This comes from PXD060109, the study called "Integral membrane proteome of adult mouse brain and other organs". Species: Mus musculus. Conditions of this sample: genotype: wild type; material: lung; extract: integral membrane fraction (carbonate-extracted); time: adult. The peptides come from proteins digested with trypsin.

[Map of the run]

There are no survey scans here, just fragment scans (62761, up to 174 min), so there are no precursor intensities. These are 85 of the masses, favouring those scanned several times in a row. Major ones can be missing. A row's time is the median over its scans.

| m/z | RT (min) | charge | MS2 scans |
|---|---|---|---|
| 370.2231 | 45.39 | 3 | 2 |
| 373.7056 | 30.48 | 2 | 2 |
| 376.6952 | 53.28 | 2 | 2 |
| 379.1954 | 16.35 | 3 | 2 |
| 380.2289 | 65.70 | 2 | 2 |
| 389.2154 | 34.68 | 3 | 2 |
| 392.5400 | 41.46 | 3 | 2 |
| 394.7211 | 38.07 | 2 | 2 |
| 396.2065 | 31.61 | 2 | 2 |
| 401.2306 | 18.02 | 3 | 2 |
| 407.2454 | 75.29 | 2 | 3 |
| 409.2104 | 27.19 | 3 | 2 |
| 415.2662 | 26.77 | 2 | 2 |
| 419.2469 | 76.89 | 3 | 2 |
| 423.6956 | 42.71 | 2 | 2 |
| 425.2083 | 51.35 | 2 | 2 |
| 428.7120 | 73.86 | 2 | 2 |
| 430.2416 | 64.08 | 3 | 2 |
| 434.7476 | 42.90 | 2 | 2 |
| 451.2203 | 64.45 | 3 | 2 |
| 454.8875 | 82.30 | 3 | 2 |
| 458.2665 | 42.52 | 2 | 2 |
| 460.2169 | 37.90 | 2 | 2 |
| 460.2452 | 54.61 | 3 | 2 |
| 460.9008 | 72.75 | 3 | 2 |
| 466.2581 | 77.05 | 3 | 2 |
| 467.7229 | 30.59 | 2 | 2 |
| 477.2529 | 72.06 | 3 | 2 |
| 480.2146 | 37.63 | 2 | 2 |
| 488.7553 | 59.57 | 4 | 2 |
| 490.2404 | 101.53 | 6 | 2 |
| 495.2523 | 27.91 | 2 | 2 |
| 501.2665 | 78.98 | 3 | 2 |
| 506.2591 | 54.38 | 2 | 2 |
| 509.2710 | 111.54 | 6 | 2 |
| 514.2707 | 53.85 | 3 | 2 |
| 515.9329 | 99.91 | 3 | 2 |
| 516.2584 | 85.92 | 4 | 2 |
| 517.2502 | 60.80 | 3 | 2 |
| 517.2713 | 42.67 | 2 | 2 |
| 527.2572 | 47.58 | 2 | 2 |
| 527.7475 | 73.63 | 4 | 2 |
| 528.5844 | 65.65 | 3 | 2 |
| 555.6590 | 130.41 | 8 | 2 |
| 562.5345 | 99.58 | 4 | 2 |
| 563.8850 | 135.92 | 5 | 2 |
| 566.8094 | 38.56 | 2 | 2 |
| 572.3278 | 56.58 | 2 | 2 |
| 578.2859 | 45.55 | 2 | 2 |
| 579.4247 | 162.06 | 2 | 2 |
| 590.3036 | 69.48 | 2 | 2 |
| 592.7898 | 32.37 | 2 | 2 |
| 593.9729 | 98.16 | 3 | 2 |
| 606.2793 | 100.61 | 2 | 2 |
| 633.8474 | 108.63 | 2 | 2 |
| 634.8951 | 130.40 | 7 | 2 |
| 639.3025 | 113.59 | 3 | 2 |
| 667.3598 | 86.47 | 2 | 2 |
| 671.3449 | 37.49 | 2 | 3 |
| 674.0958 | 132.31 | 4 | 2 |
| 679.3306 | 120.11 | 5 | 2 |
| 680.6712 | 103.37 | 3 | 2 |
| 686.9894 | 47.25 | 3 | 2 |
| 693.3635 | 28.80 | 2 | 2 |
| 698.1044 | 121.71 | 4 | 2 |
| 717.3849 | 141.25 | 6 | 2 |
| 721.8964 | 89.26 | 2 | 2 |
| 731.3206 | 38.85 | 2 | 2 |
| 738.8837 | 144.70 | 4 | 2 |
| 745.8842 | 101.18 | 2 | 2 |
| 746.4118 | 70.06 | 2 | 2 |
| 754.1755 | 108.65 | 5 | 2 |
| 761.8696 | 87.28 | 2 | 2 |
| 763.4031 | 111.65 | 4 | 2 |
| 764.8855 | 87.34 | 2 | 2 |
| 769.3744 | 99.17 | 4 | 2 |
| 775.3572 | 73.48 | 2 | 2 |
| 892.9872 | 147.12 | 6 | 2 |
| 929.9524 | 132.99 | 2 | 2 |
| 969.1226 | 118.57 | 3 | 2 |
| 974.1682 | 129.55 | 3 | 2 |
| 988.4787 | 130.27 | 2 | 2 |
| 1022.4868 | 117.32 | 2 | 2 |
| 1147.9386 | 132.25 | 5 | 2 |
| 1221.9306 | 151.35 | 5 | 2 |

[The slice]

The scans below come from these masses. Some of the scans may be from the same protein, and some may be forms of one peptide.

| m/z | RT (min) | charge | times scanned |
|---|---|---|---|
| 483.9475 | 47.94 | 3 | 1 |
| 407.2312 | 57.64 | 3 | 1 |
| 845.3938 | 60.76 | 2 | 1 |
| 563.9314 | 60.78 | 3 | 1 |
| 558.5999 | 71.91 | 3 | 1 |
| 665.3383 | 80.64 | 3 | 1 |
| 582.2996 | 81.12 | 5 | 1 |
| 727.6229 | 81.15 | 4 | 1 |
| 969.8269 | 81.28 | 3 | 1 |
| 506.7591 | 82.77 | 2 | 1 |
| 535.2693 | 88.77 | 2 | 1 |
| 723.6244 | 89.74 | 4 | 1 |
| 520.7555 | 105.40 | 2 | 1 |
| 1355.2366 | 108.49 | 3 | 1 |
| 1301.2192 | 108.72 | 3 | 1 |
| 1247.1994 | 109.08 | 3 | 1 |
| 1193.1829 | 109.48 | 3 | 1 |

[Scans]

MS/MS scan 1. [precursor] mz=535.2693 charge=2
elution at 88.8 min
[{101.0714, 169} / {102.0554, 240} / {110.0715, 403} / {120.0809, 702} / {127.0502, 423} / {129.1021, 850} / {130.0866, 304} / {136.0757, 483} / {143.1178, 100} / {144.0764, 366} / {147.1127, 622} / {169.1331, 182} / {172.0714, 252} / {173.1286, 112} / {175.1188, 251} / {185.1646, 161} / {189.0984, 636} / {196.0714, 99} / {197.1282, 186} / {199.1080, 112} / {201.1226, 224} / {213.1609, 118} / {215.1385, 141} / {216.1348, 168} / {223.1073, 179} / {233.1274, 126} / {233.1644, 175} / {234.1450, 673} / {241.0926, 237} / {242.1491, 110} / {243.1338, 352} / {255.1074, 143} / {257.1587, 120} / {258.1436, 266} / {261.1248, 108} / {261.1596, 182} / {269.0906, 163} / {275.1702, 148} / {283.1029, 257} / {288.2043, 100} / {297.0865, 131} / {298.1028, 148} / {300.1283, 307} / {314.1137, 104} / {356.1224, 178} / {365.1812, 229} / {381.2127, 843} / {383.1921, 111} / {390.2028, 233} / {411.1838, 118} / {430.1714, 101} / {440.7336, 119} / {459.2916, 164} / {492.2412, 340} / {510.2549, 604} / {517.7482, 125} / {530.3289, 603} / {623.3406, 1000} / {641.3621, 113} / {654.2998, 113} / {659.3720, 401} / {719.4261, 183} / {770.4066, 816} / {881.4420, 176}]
What each peak is: 101.0714 -> immonium Q, 102.0554 -> immonium E, 120.0809 -> immonium F, 129.1021 -> y1-H2O, 130.0866 -> y1-NH3, 144.0764 -> a1, 147.1127 -> y1, 172.0714 -> b1, 215.1385 -> internal LE-CO, 216.1348 -> y2-H2O, 233.1644 -> internal FL-CO, 234.1450 -> y2, 243.1338 -> internal LE, 261.1596 -> internal FL, 283.1029 -> b2-NH3, 300.1283 -> b2, 381.2127 -> y3, 390.2028 -> internal FLE, 430.1714 -> b3-NH3, 440.7336 -> y7-H2O 2+, 492.2412 -> y4-H2O, 510.2549 -> y4, 623.3406 -> y5, 770.4066 -> y6, 881.4420 -> y7-NH3
Interpretation: [Carbamidomethyl]-NQFLEFSK
Confidence: 0.90
Close rivals: none
From: Carbonic anhydrase 4 (Ca4, Q64444)

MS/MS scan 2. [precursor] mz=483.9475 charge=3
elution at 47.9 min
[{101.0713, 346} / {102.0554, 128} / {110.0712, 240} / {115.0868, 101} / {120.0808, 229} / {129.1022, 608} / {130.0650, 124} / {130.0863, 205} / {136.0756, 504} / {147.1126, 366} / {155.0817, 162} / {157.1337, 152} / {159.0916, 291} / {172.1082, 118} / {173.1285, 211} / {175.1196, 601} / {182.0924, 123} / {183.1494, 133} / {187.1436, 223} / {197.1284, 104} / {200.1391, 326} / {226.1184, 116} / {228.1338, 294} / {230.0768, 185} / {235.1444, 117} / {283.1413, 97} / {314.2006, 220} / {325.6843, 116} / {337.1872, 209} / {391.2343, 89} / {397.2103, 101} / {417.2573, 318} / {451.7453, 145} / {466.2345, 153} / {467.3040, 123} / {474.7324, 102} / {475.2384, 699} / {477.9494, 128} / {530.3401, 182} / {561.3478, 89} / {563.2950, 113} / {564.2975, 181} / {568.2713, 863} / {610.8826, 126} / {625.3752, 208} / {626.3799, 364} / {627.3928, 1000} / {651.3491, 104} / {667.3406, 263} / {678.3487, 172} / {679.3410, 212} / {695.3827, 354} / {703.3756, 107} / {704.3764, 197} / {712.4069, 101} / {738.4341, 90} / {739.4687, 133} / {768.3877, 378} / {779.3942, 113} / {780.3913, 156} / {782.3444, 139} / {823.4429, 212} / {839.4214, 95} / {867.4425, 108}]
What each peak is: 101.0713 -> immonium Q, 172.1082 -> y2-NH3 2+, 175.1196 -> y1, 230.0768 -> b2, 283.1413 -> b5-NH3 2+, 314.2006 -> y5 2+, 417.2573 -> y3, 451.7453 -> b8-H2O 2+, 530.3401 -> y4, 561.3478 -> y9 2+, 610.8826 -> y10 2+, 627.3928 -> y5, 695.3827 -> b6, 823.4429 -> b7
Interpretation: DNVRPLQPLGK[Carbamidomethyl]R
Confidence: 0.75
Close rivals: anything else - 0.25
From: Carbonic anhydrase 4 (Ca4, Q64444), if the peptide is right

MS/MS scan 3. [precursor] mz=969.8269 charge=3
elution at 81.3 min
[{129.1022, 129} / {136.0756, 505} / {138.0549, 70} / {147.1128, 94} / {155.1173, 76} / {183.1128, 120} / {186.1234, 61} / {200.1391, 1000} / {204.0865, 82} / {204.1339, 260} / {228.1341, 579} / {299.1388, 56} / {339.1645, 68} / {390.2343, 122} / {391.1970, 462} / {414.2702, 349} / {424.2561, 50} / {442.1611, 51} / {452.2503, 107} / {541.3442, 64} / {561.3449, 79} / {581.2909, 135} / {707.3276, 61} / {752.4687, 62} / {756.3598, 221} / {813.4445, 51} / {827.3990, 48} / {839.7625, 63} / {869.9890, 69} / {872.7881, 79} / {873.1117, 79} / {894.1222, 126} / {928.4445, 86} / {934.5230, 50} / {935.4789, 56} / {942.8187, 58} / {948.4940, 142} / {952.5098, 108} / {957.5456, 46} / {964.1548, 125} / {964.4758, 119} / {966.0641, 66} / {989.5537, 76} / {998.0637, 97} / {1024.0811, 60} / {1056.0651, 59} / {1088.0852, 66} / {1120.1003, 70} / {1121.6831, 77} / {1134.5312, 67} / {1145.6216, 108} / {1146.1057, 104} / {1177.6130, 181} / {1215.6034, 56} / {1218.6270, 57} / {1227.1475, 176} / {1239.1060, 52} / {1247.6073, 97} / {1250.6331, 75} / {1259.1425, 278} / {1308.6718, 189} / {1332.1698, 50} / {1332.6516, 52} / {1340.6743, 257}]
What each peak is: 129.1022 -> y1-H2O, 136.0756 -> immonium Y, 147.1128 -> y1, 186.1234 -> y2-H2O, 200.1391 -> a2, 204.1339 -> y2, 228.1341 -> b2, 391.1970 -> b3, 414.2702 -> y4, 442.1611 -> internal YYD, 561.3449 -> y10 2+, 752.4687 -> y7, 813.4445 -> y14 2+, 839.7625 -> y21 3+, 869.9890 -> y15 2+, 894.1222 -> y22 3+, 948.4940 -> prec-CH4SO 3+, 964.1548 -> prec-NH3 3+, 966.0641 -> y17-CH4SO 2+, 989.5537 -> y17-NH3 2+, 998.0637 -> y17 2+, 1120.1003 -> y19 2+, 1121.6831 -> y10, 1177.6130 -> y20 2+, 1227.1475 -> y21-CH4SO 2+, 1239.1060 -> b20-NH3 2+, 1247.6073 -> b20 2+, 1250.6331 -> y21-NH3 2+, 1259.1425 -> y21 2+, 1308.6718 -> y22-CH4SO 2+, 1332.1698 -> y22-NH3 2+, 1340.6743 -> y22 2+
Interpretation: NLYYDEDQKLNM[Oxidation]KDNVRPLQPLGK
Confidence: 0.99
Close rivals: none
From: Carbonic anhydrase 4 (Ca4, Q64444)

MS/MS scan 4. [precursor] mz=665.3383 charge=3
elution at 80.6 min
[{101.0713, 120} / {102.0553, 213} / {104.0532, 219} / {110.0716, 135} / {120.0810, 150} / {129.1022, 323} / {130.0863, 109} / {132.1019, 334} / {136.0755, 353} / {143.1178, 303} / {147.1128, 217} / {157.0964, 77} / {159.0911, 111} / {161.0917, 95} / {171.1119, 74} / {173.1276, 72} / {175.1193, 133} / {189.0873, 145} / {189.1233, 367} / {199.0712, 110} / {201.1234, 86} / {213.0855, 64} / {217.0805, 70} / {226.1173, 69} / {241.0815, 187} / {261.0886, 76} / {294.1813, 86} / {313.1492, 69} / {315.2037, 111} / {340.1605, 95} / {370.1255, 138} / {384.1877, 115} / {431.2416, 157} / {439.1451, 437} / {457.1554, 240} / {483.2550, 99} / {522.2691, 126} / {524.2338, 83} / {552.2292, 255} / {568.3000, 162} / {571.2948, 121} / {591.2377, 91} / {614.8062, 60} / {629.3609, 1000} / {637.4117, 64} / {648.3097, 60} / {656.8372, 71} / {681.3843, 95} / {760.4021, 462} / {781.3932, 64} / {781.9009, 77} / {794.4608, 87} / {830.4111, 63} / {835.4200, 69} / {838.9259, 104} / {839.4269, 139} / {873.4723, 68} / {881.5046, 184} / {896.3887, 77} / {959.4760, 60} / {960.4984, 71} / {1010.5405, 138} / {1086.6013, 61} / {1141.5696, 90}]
What each peak is: 101.0713 -> immonium Q, 102.0553 -> immonium E, 110.0716 -> immonium H, 132.1019 -> y1, 136.0755 -> immonium Y, 171.1119 -> y2-H2O, 189.1233 -> y2, 340.1605 -> b3, 431.2416 -> b8-NH3 2+, 522.2691 -> b5-H2O, 830.4111 -> b15-NH3 2+, 838.9259 -> b15 2+, 839.4269 -> b15 2+ 13C, 1086.6013 -> b10
Interpretation: NPQSILKPHAPTYNDEGL
Confidence: 0.90
Close rivals: none
From: Ubiquinol-cytochrome c reductase complex assembly factor 1 (Uqcc1, Q9CWU6)

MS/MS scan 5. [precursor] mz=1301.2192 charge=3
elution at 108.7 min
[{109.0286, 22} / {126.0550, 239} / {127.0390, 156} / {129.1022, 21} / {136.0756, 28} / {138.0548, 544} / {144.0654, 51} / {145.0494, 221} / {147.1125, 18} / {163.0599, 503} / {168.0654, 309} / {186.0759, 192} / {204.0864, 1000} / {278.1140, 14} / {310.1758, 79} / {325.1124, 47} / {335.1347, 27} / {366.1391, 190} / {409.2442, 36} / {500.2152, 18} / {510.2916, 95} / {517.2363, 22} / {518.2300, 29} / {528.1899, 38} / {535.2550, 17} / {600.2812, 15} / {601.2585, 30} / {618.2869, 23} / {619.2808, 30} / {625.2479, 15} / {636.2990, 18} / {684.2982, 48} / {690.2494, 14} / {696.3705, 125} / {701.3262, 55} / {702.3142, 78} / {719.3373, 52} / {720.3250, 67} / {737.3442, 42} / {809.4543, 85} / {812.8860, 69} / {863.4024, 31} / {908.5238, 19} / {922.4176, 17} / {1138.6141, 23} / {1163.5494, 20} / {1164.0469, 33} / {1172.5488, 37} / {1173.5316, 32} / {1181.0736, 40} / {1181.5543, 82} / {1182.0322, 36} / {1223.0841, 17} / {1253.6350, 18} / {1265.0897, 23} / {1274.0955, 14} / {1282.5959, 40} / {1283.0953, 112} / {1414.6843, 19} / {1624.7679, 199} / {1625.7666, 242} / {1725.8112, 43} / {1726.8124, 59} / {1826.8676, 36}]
What each peak is: nothing assigned
Interpretation: no confident match

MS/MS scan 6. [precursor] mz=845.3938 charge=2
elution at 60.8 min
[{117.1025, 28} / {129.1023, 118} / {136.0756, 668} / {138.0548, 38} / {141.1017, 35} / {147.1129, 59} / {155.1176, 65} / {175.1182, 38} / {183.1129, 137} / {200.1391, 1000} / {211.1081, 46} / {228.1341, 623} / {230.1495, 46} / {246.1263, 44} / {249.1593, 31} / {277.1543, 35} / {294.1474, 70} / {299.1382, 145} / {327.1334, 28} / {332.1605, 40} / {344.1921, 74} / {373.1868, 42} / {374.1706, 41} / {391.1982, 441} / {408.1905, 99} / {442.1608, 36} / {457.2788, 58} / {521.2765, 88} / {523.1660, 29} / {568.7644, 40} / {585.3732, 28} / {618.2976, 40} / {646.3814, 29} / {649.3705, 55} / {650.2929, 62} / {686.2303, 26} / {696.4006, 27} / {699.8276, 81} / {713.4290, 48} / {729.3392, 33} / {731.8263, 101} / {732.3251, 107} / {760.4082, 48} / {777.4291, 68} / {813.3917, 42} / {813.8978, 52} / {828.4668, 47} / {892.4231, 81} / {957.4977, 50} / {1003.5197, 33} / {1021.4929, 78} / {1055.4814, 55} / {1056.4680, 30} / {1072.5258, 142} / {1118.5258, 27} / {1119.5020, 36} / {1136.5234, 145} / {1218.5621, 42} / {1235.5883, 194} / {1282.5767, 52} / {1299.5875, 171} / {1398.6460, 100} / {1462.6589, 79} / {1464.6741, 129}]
Compared with scan 3, the neutral mass is about 1217.69 Da lighter. Recurring here: scan 3's b2, b3 and y1. Shifted by that mass, divided by the ion's charge: that scan's y20 2+ to 568.7644 (y9 2+ here), y21 2+ to 650.2929 (y10 2+ here), y22 2+ to 731.8263 (y11 2+ here).
What each peak is: 129.1023 -> y1-H2O, 136.0756 -> immonium Y, 147.1129 -> y1, 200.1391 -> a2, 211.1081 -> b2-NH3, 228.1341 -> b2, 230.1495 -> y2-CH4SO, 249.1593 -> internal LY-CO, 277.1543 -> internal LY, 294.1474 -> y2, 299.1382 -> internal YY-CO, 327.1334 -> internal YY, 344.1921 -> y3-CH4SO, 373.1868 -> b3-H2O, 374.1706 -> b3-NH3, 391.1982 -> b3, 408.1905 -> y3, 442.1608 -> internal YYD, 457.2788 -> y4-CH4SO, 521.2765 -> y4, 523.1660 -> internal YDED, 568.7644 -> y9 2+, 585.3732 -> y5-CH4SO, 618.2976 -> y10-CH4SO 2+, 649.3705 -> y5, 650.2929 -> y10 2+, 699.8276 -> y11-CH4SO 2+, 713.4290 -> y6-CH4SO, 731.8263 -> y11 2+, 732.3251 -> y11 2+ 13C, 760.4082 -> y6-NH3, 777.4291 -> y6, 813.3917 -> prec-CH4SO 2+, 813.8978 -> prec-CH4SO 2+ 13C, 957.4977 -> y8-CH4SO, 1021.4929 -> y8, 1072.5258 -> y9-CH4SO, 1118.5258 -> y9-H2O, 1119.5020 -> y9-NH3, 1136.5234 -> y9, 1235.5883 -> y10-CH4SO, 1299.5875 -> y10, 1398.6460 -> y11-CH4SO, 1462.6589 -> y11
Interpretation: NLYYDEDQKLNM[Oxidation]K
Confidence: 0.99
Close rivals: none
From: Carbonic anhydrase 4 (Ca4, Q64444)

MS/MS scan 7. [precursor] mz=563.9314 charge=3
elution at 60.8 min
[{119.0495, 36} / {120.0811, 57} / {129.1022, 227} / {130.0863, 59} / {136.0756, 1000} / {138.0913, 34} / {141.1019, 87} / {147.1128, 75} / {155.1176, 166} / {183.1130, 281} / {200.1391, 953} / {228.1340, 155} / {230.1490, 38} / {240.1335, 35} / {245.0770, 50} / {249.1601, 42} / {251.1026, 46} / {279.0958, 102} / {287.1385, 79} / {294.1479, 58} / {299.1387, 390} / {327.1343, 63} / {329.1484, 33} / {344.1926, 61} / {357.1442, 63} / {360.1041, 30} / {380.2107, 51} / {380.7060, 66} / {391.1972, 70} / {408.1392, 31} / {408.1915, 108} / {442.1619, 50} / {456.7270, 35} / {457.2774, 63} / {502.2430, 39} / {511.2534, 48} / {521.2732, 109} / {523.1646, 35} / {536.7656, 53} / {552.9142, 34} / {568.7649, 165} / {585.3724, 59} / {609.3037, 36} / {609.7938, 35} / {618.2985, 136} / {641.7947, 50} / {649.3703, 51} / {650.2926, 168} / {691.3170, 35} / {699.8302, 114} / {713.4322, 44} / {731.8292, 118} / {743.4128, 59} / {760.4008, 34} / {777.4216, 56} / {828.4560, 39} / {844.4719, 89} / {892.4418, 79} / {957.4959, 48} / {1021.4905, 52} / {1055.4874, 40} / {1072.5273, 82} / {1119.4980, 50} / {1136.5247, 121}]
Same neutral mass as scan 6, in a different charge state and at about the same time. The peaks in common include scan 6's y4, y5, y6, y8, y9, y9 2+, y10 2+ and y11 2+.
What each peak is: 129.1022 -> y1-H2O, 130.0863 -> y1-NH3, 136.0756 -> immonium Y, 147.1128 -> y1, 200.1391 -> a2, 228.1340 -> b2, 230.1490 -> y2-CH4SO, 245.0770 -> internal DE, 251.1026 -> internal YD-CO, 279.0958 -> internal YD, 294.1479 -> y2, 299.1387 -> internal YY-CO, 327.1343 -> internal YY, 344.1926 -> y3-CH4SO, 360.1041 -> internal DED, 380.7060 -> y6-NH3 2+, 391.1972 -> b3, 408.1392 -> internal YDE, 408.1915 -> y3, 442.1619 -> internal YYD, 457.2774 -> y4-CH4SO, 502.2430 -> y8-H2O 2+, 511.2534 -> y8 2+, 521.2732 -> y4, 523.1646 -> internal YDED, 536.7656 -> y9-CH4SO 2+, 568.7649 -> y9 2+, 585.3724 -> y5-CH4SO, 618.2985 -> y10-CH4SO 2+, 641.7947 -> b10 2+, 649.3703 -> y5, 650.2926 -> y10 2+, 699.8302 -> y11-CH4SO 2+, 713.4322 -> y6-CH4SO, 731.8292 -> y11 2+, 760.4008 -> y6-NH3, 777.4216 -> y6, 828.4560 -> y7-CH4SO, 957.4959 -> y8-CH4SO, 1021.4905 -> y8, 1072.5273 -> y9-CH4SO, 1119.4980 -> y9-NH3, 1136.5247 -> y9
Interpretation: NLYYDEDQKLNM[Oxidation]K
Confidence: 0.99
Close rivals: none
From: Carbonic anhydrase 4 (Ca4, Q64444)

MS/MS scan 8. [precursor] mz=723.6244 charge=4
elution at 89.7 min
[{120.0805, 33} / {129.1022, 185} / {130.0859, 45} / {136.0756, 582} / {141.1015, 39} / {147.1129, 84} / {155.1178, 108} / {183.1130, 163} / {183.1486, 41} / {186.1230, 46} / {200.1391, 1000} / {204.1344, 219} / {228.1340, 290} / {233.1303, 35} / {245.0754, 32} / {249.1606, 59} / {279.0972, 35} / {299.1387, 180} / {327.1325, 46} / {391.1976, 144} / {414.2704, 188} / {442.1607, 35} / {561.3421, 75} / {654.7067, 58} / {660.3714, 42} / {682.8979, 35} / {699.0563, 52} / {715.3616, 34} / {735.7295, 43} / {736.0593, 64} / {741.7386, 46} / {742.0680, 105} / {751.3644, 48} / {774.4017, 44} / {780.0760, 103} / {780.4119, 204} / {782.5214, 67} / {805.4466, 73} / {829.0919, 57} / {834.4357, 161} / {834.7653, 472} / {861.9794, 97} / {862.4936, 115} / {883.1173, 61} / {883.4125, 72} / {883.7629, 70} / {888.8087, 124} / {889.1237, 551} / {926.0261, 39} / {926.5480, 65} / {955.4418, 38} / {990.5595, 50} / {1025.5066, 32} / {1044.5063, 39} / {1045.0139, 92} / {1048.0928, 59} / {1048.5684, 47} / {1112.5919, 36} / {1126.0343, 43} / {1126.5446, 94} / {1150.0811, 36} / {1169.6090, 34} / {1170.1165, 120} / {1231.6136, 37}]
Against scan 3, the neutral mass is about 15.99 Da lighter. Shared peaks include that scan's b2, b3, y1, y2, y4 and y10 2+. Moved by the same mass, divided by the ion's charge: scan 3's y14 2+ to 805.4466, y15 2+ to 861.9794, y20 2+ to 1169.6090, y21 3+ to 834.4357.
What each peak is: 129.1022 -> y1-H2O, 130.0859 -> y1-NH3, 136.0756 -> immonium Y, 147.1129 -> y1, 186.1230 -> y2-H2O, 200.1391 -> a2, 204.1344 -> y2, 228.1340 -> b2, 245.0754 -> internal DE, 279.0972 -> internal YD, 299.1387 -> internal YY-CO, 327.1325 -> internal YY, 391.1976 -> b3, 414.2704 -> y4, 442.1607 -> internal YYD, 561.3421 -> y10 2+, 660.3714 -> y17 3+, 682.8979 -> y12 2+, 741.7386 -> y19 3+, 742.0680 -> y19 3+ 13C, 780.0760 -> y20 3+, 780.4119 -> y20 3+ 13C, 805.4466 -> y14 2+, 834.4357 -> y21 3+, 834.7653 -> y21 3+ 13C, 861.9794 -> y15 2+, 926.0261 -> y16 2+, 1169.6090 -> y20 2+
Interpretation: NLYYDEDQKLNMKDNVRPLQPLGK
Confidence: 0.99
Close rivals: none
From: Carbonic anhydrase 4 (Ca4, Q64444)

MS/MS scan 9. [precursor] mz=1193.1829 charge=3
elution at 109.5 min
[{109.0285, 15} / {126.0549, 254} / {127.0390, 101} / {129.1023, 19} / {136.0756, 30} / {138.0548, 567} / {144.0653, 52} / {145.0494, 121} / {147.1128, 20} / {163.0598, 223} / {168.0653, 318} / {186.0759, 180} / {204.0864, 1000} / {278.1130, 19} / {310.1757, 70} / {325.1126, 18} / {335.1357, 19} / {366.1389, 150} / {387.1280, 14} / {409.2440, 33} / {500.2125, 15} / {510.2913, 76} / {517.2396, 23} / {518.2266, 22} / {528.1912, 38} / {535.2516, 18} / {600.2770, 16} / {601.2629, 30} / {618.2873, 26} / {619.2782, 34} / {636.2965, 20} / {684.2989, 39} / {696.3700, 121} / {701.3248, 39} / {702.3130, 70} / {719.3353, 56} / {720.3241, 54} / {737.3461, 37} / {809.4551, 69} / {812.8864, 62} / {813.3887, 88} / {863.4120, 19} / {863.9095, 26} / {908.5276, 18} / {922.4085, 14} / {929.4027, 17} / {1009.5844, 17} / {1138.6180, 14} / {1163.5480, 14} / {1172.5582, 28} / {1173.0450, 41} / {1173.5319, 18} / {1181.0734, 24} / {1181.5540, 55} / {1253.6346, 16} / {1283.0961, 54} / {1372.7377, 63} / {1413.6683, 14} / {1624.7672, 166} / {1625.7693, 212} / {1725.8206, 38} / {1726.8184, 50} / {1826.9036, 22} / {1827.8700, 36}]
What each peak is: nothing assigned
Interpretation: no confident match

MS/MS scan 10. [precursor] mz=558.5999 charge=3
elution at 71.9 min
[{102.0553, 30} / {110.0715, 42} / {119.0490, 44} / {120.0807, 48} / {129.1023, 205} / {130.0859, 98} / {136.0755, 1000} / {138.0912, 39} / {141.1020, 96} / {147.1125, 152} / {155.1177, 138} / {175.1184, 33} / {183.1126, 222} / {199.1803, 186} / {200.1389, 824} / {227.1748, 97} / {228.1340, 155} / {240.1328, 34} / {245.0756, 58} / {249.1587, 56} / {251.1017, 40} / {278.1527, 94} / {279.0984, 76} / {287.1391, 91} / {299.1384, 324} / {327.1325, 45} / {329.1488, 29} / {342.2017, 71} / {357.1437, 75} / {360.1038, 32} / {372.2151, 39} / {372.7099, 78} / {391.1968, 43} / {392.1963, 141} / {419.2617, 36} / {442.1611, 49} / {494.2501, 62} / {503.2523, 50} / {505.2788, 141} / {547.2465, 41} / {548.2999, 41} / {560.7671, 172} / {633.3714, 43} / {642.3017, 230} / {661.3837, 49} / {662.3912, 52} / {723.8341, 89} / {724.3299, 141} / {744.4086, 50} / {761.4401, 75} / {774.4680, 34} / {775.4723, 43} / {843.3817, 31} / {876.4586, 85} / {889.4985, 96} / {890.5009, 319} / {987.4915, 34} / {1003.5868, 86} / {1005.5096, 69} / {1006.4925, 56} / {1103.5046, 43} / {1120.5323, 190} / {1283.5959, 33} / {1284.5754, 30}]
Compared with scan 7, this peptide measures about 15.99 Da lighter. Recurring here: scan 7's b2, b3 and y1. Shifted by that mass: scan 7's y2 to 278.1527, y3 to 392.1963, y4 to 505.2788, y5 to 633.3714, y6 to 761.4401.
What each peak is: 102.0553 -> immonium E, 129.1023 -> y1-H2O, 130.0859 -> y1-NH3, 136.0755 -> immonium Y, 147.1125 -> y1, 200.1389 -> a2, 228.1340 -> b2, 245.0756 -> internal DE, 251.1017 -> internal YD-CO, 278.1527 -> y2, 279.0984 -> internal YD, 299.1384 -> internal YY-CO, 327.1325 -> internal YY, 360.1038 -> internal DED, 372.7099 -> y6-NH3 2+, 391.1968 -> b3, 392.1963 -> y3, 442.1611 -> internal YYD, 494.2501 -> y8-H2O 2+, 503.2523 -> y8 2+, 505.2788 -> y4, 560.7671 -> y9 2+, 633.3714 -> y5, 642.3017 -> y10 2+, 723.8341 -> y11 2+, 724.3299 -> y11 2+ 13C, 744.4086 -> y6-NH3, 761.4401 -> y6, 876.4586 -> y7, 987.4915 -> y8-H2O, 1005.5096 -> y8, 1103.5046 -> y9-NH3, 1120.5323 -> y9, 1283.5959 -> y10
Interpretation: NLYYDEDQKLNMK
Confidence: 0.99
Close rivals: none
From: Carbonic anhydrase 4 (Ca4, Q64444)

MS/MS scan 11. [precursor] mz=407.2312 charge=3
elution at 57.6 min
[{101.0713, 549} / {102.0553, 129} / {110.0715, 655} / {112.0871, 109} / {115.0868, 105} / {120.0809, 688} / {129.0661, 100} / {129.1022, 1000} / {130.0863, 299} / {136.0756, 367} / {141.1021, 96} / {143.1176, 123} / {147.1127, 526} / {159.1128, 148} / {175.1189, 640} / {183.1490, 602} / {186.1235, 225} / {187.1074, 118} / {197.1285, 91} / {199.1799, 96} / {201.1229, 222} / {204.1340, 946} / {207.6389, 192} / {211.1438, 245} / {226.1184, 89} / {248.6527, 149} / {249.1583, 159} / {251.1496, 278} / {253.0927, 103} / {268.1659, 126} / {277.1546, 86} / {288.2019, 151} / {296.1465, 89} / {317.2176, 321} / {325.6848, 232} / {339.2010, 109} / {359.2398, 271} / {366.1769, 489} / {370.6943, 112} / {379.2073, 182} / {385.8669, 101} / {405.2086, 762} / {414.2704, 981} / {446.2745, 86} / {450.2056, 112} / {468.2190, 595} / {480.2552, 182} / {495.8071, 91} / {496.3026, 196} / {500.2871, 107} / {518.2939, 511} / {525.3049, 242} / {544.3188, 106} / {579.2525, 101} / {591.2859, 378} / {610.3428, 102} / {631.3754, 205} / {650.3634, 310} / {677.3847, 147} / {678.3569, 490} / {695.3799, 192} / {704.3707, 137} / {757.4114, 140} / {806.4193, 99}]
What each peak is: 112.0871 -> immonium R-NH3, 129.1022 -> y1-H2O, 130.0863 -> y1-NH3, 147.1127 -> y1, 159.1128 -> y3 2+, 186.1235 -> y2-H2O, 187.1074 -> y2-NH3, 204.1340 -> y2, 207.6389 -> y4 2+, 268.1659 -> internal PLG, 317.2176 -> y3, 414.2704 -> y4, 446.2745 -> y8 2+, 468.2190 -> b4-NH3, 495.8071 -> y9 2+, 525.3049 -> y5, 544.3188 -> y10-NH3 2+, 610.3428 -> prec 2+, 678.3569 -> b6-NH3, 695.3799 -> b6, 806.4193 -> b7
Interpretation: DNVRPLQ[Ammonia-loss]PLGK
Confidence: 0.40
Close rivals: DN[Ammonia-loss]VRPLQPLGK - 0.35; anything else - 0.25
From: Carbonic anhydrase 4 (Ca4, Q64444), if the peptide is right

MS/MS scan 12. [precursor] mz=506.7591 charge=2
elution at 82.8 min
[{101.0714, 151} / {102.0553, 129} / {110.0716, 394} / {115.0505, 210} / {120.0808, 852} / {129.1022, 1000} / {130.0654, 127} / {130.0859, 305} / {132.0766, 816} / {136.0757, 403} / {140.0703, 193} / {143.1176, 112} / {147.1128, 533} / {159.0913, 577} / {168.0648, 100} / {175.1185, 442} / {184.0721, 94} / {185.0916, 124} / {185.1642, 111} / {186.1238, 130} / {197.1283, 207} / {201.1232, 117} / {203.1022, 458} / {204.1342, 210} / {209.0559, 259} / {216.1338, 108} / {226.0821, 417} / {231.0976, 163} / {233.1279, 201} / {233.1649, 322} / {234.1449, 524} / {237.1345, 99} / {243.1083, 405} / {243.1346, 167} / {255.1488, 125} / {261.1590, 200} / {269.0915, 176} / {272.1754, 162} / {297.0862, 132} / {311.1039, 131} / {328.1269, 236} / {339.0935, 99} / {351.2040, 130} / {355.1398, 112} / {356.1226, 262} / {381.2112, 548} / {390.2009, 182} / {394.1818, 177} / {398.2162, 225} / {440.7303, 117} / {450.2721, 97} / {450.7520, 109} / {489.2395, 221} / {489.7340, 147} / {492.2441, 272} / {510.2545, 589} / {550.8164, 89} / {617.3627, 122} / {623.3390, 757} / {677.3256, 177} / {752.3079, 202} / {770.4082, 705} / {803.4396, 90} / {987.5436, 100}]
Against scan 1, this peptide measures about 57.02 Da lighter. Recurring here: that scan's y1, y2, y3, y4, y5 and y6. Shifted by that mass: that scan's b2 to 243.1083.
What each peak is: 101.0714 -> immonium Q, 102.0553 -> immonium E, 120.0808 -> immonium F, 129.1022 -> y1-H2O, 130.0859 -> y1-NH3, 147.1128 -> y1, 216.1338 -> y2-H2O, 226.0821 -> b2-NH3, 234.1449 -> y2, 243.1083 -> b2, 381.2112 -> y3, 390.2009 -> internal FLE, 440.7303 -> y7-H2O 2+, 492.2441 -> y4-H2O, 510.2545 -> y4, 623.3390 -> y5, 770.4082 -> y6
Interpretation: NQFLEFSK
Confidence: 0.99
Close rivals: none
From: Carbonic anhydrase 4 (Ca4, Q64444)

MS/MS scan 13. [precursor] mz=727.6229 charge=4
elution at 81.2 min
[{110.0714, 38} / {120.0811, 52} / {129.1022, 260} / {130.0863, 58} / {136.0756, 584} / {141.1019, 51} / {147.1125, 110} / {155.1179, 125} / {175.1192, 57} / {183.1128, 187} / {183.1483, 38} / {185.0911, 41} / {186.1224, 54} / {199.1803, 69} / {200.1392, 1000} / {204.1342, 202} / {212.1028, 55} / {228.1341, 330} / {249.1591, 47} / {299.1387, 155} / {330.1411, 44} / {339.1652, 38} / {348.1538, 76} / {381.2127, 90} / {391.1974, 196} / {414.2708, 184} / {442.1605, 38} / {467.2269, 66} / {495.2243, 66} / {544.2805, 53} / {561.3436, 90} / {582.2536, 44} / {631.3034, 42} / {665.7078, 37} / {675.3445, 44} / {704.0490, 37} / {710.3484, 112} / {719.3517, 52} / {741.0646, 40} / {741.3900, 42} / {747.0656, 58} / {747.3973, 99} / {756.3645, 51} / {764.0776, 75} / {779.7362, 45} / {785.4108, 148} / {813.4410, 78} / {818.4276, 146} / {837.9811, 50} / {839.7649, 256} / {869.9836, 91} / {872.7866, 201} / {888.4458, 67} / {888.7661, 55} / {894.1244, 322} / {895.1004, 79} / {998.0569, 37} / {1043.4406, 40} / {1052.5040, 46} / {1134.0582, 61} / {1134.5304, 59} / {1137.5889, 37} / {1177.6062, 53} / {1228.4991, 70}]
Same neutral mass as scan 3, in a different charge state and at about the same time. Shared peaks include scan 3's y4, y10 2+, y14 2+, y15 2+, y17 2+, y20 2+, y21 3+ and y22 3+.
What each peak is: 129.1022 -> y1-H2O, 130.0863 -> y1-NH3, 136.0756 -> immonium Y, 147.1125 -> y1, 186.1224 -> y2-H2O, 200.1392 -> a2, 204.1342 -> y2, 228.1341 -> b2, 391.1974 -> b3, 414.2708 -> y4, 442.1605 -> internal YYD, 561.3436 -> y10 2+, 665.7078 -> y17 3+, 704.0490 -> y18 3+, 747.0656 -> y19 3+, 747.3973 -> y19 3+ 13C, 785.4108 -> y20 3+, 813.4410 -> y14 2+, 837.9811 -> y15-CH4SO 2+, 839.7649 -> y21 3+, 869.9836 -> y15 2+, 894.1244 -> y22 3+, 998.0569 -> y17 2+, 1177.6062 -> y20 2+
Interpretation: NLYYDEDQKLNM[Oxidation]KDNVRPLQPLGK
Confidence: 0.99
Close rivals: none
From: Carbonic anhydrase 4 (Ca4, Q64444)

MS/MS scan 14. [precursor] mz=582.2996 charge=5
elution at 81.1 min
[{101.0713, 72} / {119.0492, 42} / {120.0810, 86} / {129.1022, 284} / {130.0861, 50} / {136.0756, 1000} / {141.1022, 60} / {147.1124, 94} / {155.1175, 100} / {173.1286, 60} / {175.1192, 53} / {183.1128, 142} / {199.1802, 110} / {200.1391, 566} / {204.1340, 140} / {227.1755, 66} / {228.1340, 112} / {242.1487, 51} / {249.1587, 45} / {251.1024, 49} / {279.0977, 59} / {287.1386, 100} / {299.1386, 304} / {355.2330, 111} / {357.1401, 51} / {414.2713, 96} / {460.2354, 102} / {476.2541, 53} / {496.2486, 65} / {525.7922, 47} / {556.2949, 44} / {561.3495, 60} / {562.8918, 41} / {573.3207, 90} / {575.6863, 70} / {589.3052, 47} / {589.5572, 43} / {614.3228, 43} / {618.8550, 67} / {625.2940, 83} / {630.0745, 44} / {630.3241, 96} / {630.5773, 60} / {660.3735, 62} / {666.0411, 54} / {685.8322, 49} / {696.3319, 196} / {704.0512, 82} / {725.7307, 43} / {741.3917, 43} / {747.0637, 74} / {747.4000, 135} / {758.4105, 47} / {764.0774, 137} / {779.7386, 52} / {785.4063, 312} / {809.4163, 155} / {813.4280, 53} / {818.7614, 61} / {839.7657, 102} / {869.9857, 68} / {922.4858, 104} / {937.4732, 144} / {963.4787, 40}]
Same neutral mass as scan 13, at another charge and at about the same time. Shared peaks include scan 13's y2, y4, y10 2+, y15 2+, y18 3+, y19 3+, y20 3+ and y21 3+.
What each peak is: 101.0713 -> immonium Q, 129.1022 -> y1-H2O, 130.0861 -> y1-NH3, 136.0756 -> immonium Y, 147.1124 -> y1, 200.1391 -> a2, 204.1340 -> y2, 228.1340 -> b2, 242.1487 -> internal LQ, 251.1024 -> internal YD-CO, 279.0977 -> internal YD, 414.2713 -> y4, 561.3495 -> y10 2+, 618.8550 -> y11 2+, 704.0512 -> y18 3+, 747.0637 -> y19 3+, 747.4000 -> y19 3+ 13C, 785.4063 -> y20 3+, 839.7657 -> y21 3+, 869.9857 -> y15 2+
Interpretation: NLYYDEDQKLNM[Oxidation]KDNVRPLQPLGK
Confidence: 0.99
Close rivals: none
From: Carbonic anhydrase 4 (Ca4, Q64444)

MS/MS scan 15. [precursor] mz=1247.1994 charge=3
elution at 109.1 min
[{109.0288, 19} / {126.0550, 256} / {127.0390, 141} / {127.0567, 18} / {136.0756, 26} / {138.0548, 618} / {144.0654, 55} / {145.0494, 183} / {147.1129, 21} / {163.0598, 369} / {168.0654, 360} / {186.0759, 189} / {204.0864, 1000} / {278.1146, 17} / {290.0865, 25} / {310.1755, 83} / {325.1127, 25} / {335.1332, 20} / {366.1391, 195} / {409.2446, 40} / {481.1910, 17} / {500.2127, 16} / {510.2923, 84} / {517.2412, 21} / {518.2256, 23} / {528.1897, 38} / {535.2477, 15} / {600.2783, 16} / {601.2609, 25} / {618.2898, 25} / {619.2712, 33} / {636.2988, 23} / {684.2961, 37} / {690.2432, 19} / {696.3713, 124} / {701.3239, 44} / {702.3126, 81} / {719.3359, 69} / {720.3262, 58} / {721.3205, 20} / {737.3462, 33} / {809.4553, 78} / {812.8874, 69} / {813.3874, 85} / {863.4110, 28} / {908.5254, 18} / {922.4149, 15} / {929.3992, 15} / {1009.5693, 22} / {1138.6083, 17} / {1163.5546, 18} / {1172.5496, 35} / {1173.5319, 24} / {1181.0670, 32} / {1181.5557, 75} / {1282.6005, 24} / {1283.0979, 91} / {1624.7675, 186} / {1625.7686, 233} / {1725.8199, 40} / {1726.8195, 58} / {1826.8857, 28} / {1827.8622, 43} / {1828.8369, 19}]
What each peak is: 136.0756 -> immonium Y, 138.0548 -> HexNAc fragment oxonium, 144.0654 -> HexNAc fragment oxonium, 147.1129 -> y1, 168.0654 -> HexNAc-2H2O oxonium, 186.0759 -> HexNAc-H2O oxonium, 204.0864 -> HexNAc oxonium, 278.1146 -> b2, 310.1755 -> y2, 335.1332 -> b3, 366.1391 -> HexHexNAc oxonium, 409.2446 -> y3, 510.2923 -> y4, 517.2412 -> b5-H2O, 518.2256 -> b5-NH3, 528.1897 -> Hex2HexNAc oxonium, 535.2477 -> b5, 618.2898 -> b6-H2O, 619.2712 -> b6-NH3, 636.2988 -> b6, 696.3713 -> y5, 719.3359 -> b7-H2O, 720.3262 -> b7-NH3, 737.3462 -> b7, 809.4553 -> y6, 812.8874 -> y13 2+, 813.3874 -> y13 2+ 13C, 863.4110 -> y14 2+, 908.5254 -> y7, 1009.5693 -> y8, 1138.6083 -> y9, 1181.0670 -> Y0 2+, 1282.6005 -> Y1 2+, 1624.7675 -> y13, 1625.7686 -> y13 13C, 1725.8199 -> y14, 1726.8195 -> y14 13C
Interpretation: YN[Glycan:HexNAc2Hex6]GSLTTPNC[Carbamidomethyl]DETVIWTVYK
Confidence: 0.90
Close rivals: none
From: Carbonic anhydrase 4 (Ca4, Q64444)

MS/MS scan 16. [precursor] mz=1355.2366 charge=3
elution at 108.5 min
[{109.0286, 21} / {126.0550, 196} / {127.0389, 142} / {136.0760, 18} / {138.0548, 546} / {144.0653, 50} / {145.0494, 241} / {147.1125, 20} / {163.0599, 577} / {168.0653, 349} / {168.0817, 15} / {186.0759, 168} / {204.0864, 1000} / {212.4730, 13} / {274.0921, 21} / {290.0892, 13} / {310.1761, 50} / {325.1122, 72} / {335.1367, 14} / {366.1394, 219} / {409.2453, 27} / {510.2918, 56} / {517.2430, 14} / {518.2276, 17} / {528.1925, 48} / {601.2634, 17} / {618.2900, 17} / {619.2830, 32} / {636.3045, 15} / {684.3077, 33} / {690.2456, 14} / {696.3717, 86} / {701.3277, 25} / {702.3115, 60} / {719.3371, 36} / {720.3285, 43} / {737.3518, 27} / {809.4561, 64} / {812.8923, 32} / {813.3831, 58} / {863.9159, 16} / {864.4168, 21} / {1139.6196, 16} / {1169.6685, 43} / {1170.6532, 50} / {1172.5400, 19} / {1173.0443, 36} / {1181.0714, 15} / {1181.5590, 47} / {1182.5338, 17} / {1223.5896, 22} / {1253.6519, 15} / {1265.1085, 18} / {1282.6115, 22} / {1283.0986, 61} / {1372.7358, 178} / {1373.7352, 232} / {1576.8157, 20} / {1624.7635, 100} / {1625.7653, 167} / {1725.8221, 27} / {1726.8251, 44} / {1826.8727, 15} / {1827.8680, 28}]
What each peak is: 136.0760 -> immonium Y, 138.0548 -> HexNAc fragment oxonium, 144.0653 -> HexNAc fragment oxonium, 147.1125 -> y1, 168.0653 -> HexNAc-2H2O oxonium, 186.0759 -> HexNAc-H2O oxonium, 204.0864 -> HexNAc oxonium, 310.1761 -> y2, 335.1367 -> b3, 366.1394 -> HexHexNAc oxonium, 409.2453 -> y3, 510.2918 -> y4, 517.2430 -> b5-H2O, 518.2276 -> b5-NH3, 528.1925 -> Hex2HexNAc oxonium, 618.2900 -> b6-H2O, 619.2830 -> b6-NH3, 636.3045 -> b6, 696.3717 -> y5, 719.3371 -> b7-H2O, 720.3285 -> b7-NH3, 737.3518 -> b7, 809.4561 -> y6, 812.8923 -> y13 2+, 1181.0714 -> Y0 2+, 1253.6519 -> y10, 1282.6115 -> Y1 2+, 1624.7635 -> y13, 1625.7653 -> y13 13C, 1725.8221 -> y14, 1726.8251 -> y14 13C, 1826.8727 -> y15, 1827.8680 -> y15 13C
Interpretation: YN[Glycan:HexNAc2Hex8]GSLTTPNC[Carbamidomethyl]DETVIWTVYK
Confidence: 0.90
Close rivals: none
From: Carbonic anhydrase 4 (Ca4, Q64444)

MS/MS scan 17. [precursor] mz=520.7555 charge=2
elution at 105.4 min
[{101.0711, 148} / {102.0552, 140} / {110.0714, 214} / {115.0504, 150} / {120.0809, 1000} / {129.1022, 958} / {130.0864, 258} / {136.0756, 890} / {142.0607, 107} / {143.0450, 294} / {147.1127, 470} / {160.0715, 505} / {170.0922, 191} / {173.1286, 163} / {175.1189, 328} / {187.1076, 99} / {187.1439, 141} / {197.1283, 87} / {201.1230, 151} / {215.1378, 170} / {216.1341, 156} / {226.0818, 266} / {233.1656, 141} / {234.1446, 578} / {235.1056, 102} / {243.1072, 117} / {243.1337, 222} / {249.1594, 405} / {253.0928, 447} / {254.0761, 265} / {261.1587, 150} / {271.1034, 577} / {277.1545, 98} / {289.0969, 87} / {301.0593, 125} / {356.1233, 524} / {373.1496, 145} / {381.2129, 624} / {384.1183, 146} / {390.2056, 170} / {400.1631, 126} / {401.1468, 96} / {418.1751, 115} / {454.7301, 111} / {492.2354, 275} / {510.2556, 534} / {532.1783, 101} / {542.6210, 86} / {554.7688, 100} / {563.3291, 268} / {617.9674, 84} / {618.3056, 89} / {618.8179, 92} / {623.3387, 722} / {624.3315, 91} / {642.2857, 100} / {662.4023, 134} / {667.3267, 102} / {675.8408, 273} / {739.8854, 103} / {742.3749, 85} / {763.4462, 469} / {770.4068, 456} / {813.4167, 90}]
Relative to scan 12, this peptide measures about 27.99 Da heavier. The peaks in common include that scan's y1, y2, y3, y4, y5 and y6. Shifted by that mass: scan 12's b2 to 271.1034.
What each peak is: 101.0711 -> immonium Q, 102.0552 -> immonium E, 115.0504 -> a1, 120.0809 -> immonium F, 129.1022 -> y1-H2O, 130.0864 -> y1-NH3, 143.0450 -> b1, 147.1127 -> y1, 215.1378 -> internal LE-CO, 216.1341 -> y2-H2O, 233.1656 -> internal FL-CO, 234.1446 -> y2, 235.1056 -> internal FS, 243.1072 -> a2, 243.1337 -> internal LE, 253.0928 -> b2-H2O, 254.0761 -> b2-NH3, 261.1587 -> internal FL, 271.1034 -> b2, 381.2129 -> y3, 400.1631 -> b3-H2O, 401.1468 -> b3-NH3, 418.1751 -> b3, 510.2556 -> y4, 623.3387 -> y5, 642.2857 -> b5-H2O, 770.4068 -> y6
Interpretation: [Formyl]-NQFLEFSK
Confidence: 0.80
Close rivals: anything else - 0.20
From: Carbonic anhydrase 4 (Ca4, Q64444), if the peptide is right

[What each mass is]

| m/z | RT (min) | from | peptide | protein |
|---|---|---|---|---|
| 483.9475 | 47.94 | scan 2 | DNVRPLQPLGK[Carbamidomethyl]R (uncertain) | Ca4, if the peptide is right |
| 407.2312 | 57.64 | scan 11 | DNVRPLQ[Ammonia-loss]PLGK (only a guess) | Ca4, if the peptide is right |
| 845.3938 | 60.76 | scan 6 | NLYYDEDQKLNM[Oxidation]K | Ca4 |
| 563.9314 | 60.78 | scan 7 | NLYYDEDQKLNM[Oxidation]K | Ca4 |
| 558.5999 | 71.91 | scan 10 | NLYYDEDQKLNMK | Ca4 |
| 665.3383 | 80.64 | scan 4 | NPQSILKPHAPTYNDEGL | Uqcc1 |
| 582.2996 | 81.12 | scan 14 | NLYYDEDQKLNM[Oxidation]KDNVRPLQPLGK | Ca4 |
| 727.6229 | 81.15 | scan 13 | NLYYDEDQKLNM[Oxidation]KDNVRPLQPLGK | Ca4 |
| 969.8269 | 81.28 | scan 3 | NLYYDEDQKLNM[Oxidation]KDNVRPLQPLGK | Ca4 |
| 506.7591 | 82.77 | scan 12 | NQFLEFSK | Ca4 |
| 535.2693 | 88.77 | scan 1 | [Carbamidomethyl]-NQFLEFSK | Ca4 |
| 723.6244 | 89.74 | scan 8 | NLYYDEDQKLNMKDNVRPLQPLGK | Ca4 |
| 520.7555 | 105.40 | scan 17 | [Formyl]-NQFLEFSK (uncertain) | Ca4, if the peptide is right |
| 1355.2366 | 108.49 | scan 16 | YN[Glycan:HexNAc2Hex8]GSLTTPNC[Carbamidomethyl]DETVIWTVYK | Ca4 |
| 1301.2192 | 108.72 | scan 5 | unassigned | - |
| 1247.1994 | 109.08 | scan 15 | YN[Glycan:HexNAc2Hex6]GSLTTPNC[Carbamidomethyl]DETVIWTVYK | Ca4 |
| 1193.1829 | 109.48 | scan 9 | unassigned | - |

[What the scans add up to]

- Scans 1, 3, 6, 7, 8, 10, 12, 13, 14, 15 and 16: 4 peptides of Carbonic anhydrase 4 (Ca4, Q64444). These scans cover residues 213-232 and 240-271 of its 305 residues. Scans 2, 11 and 17 may belong here too.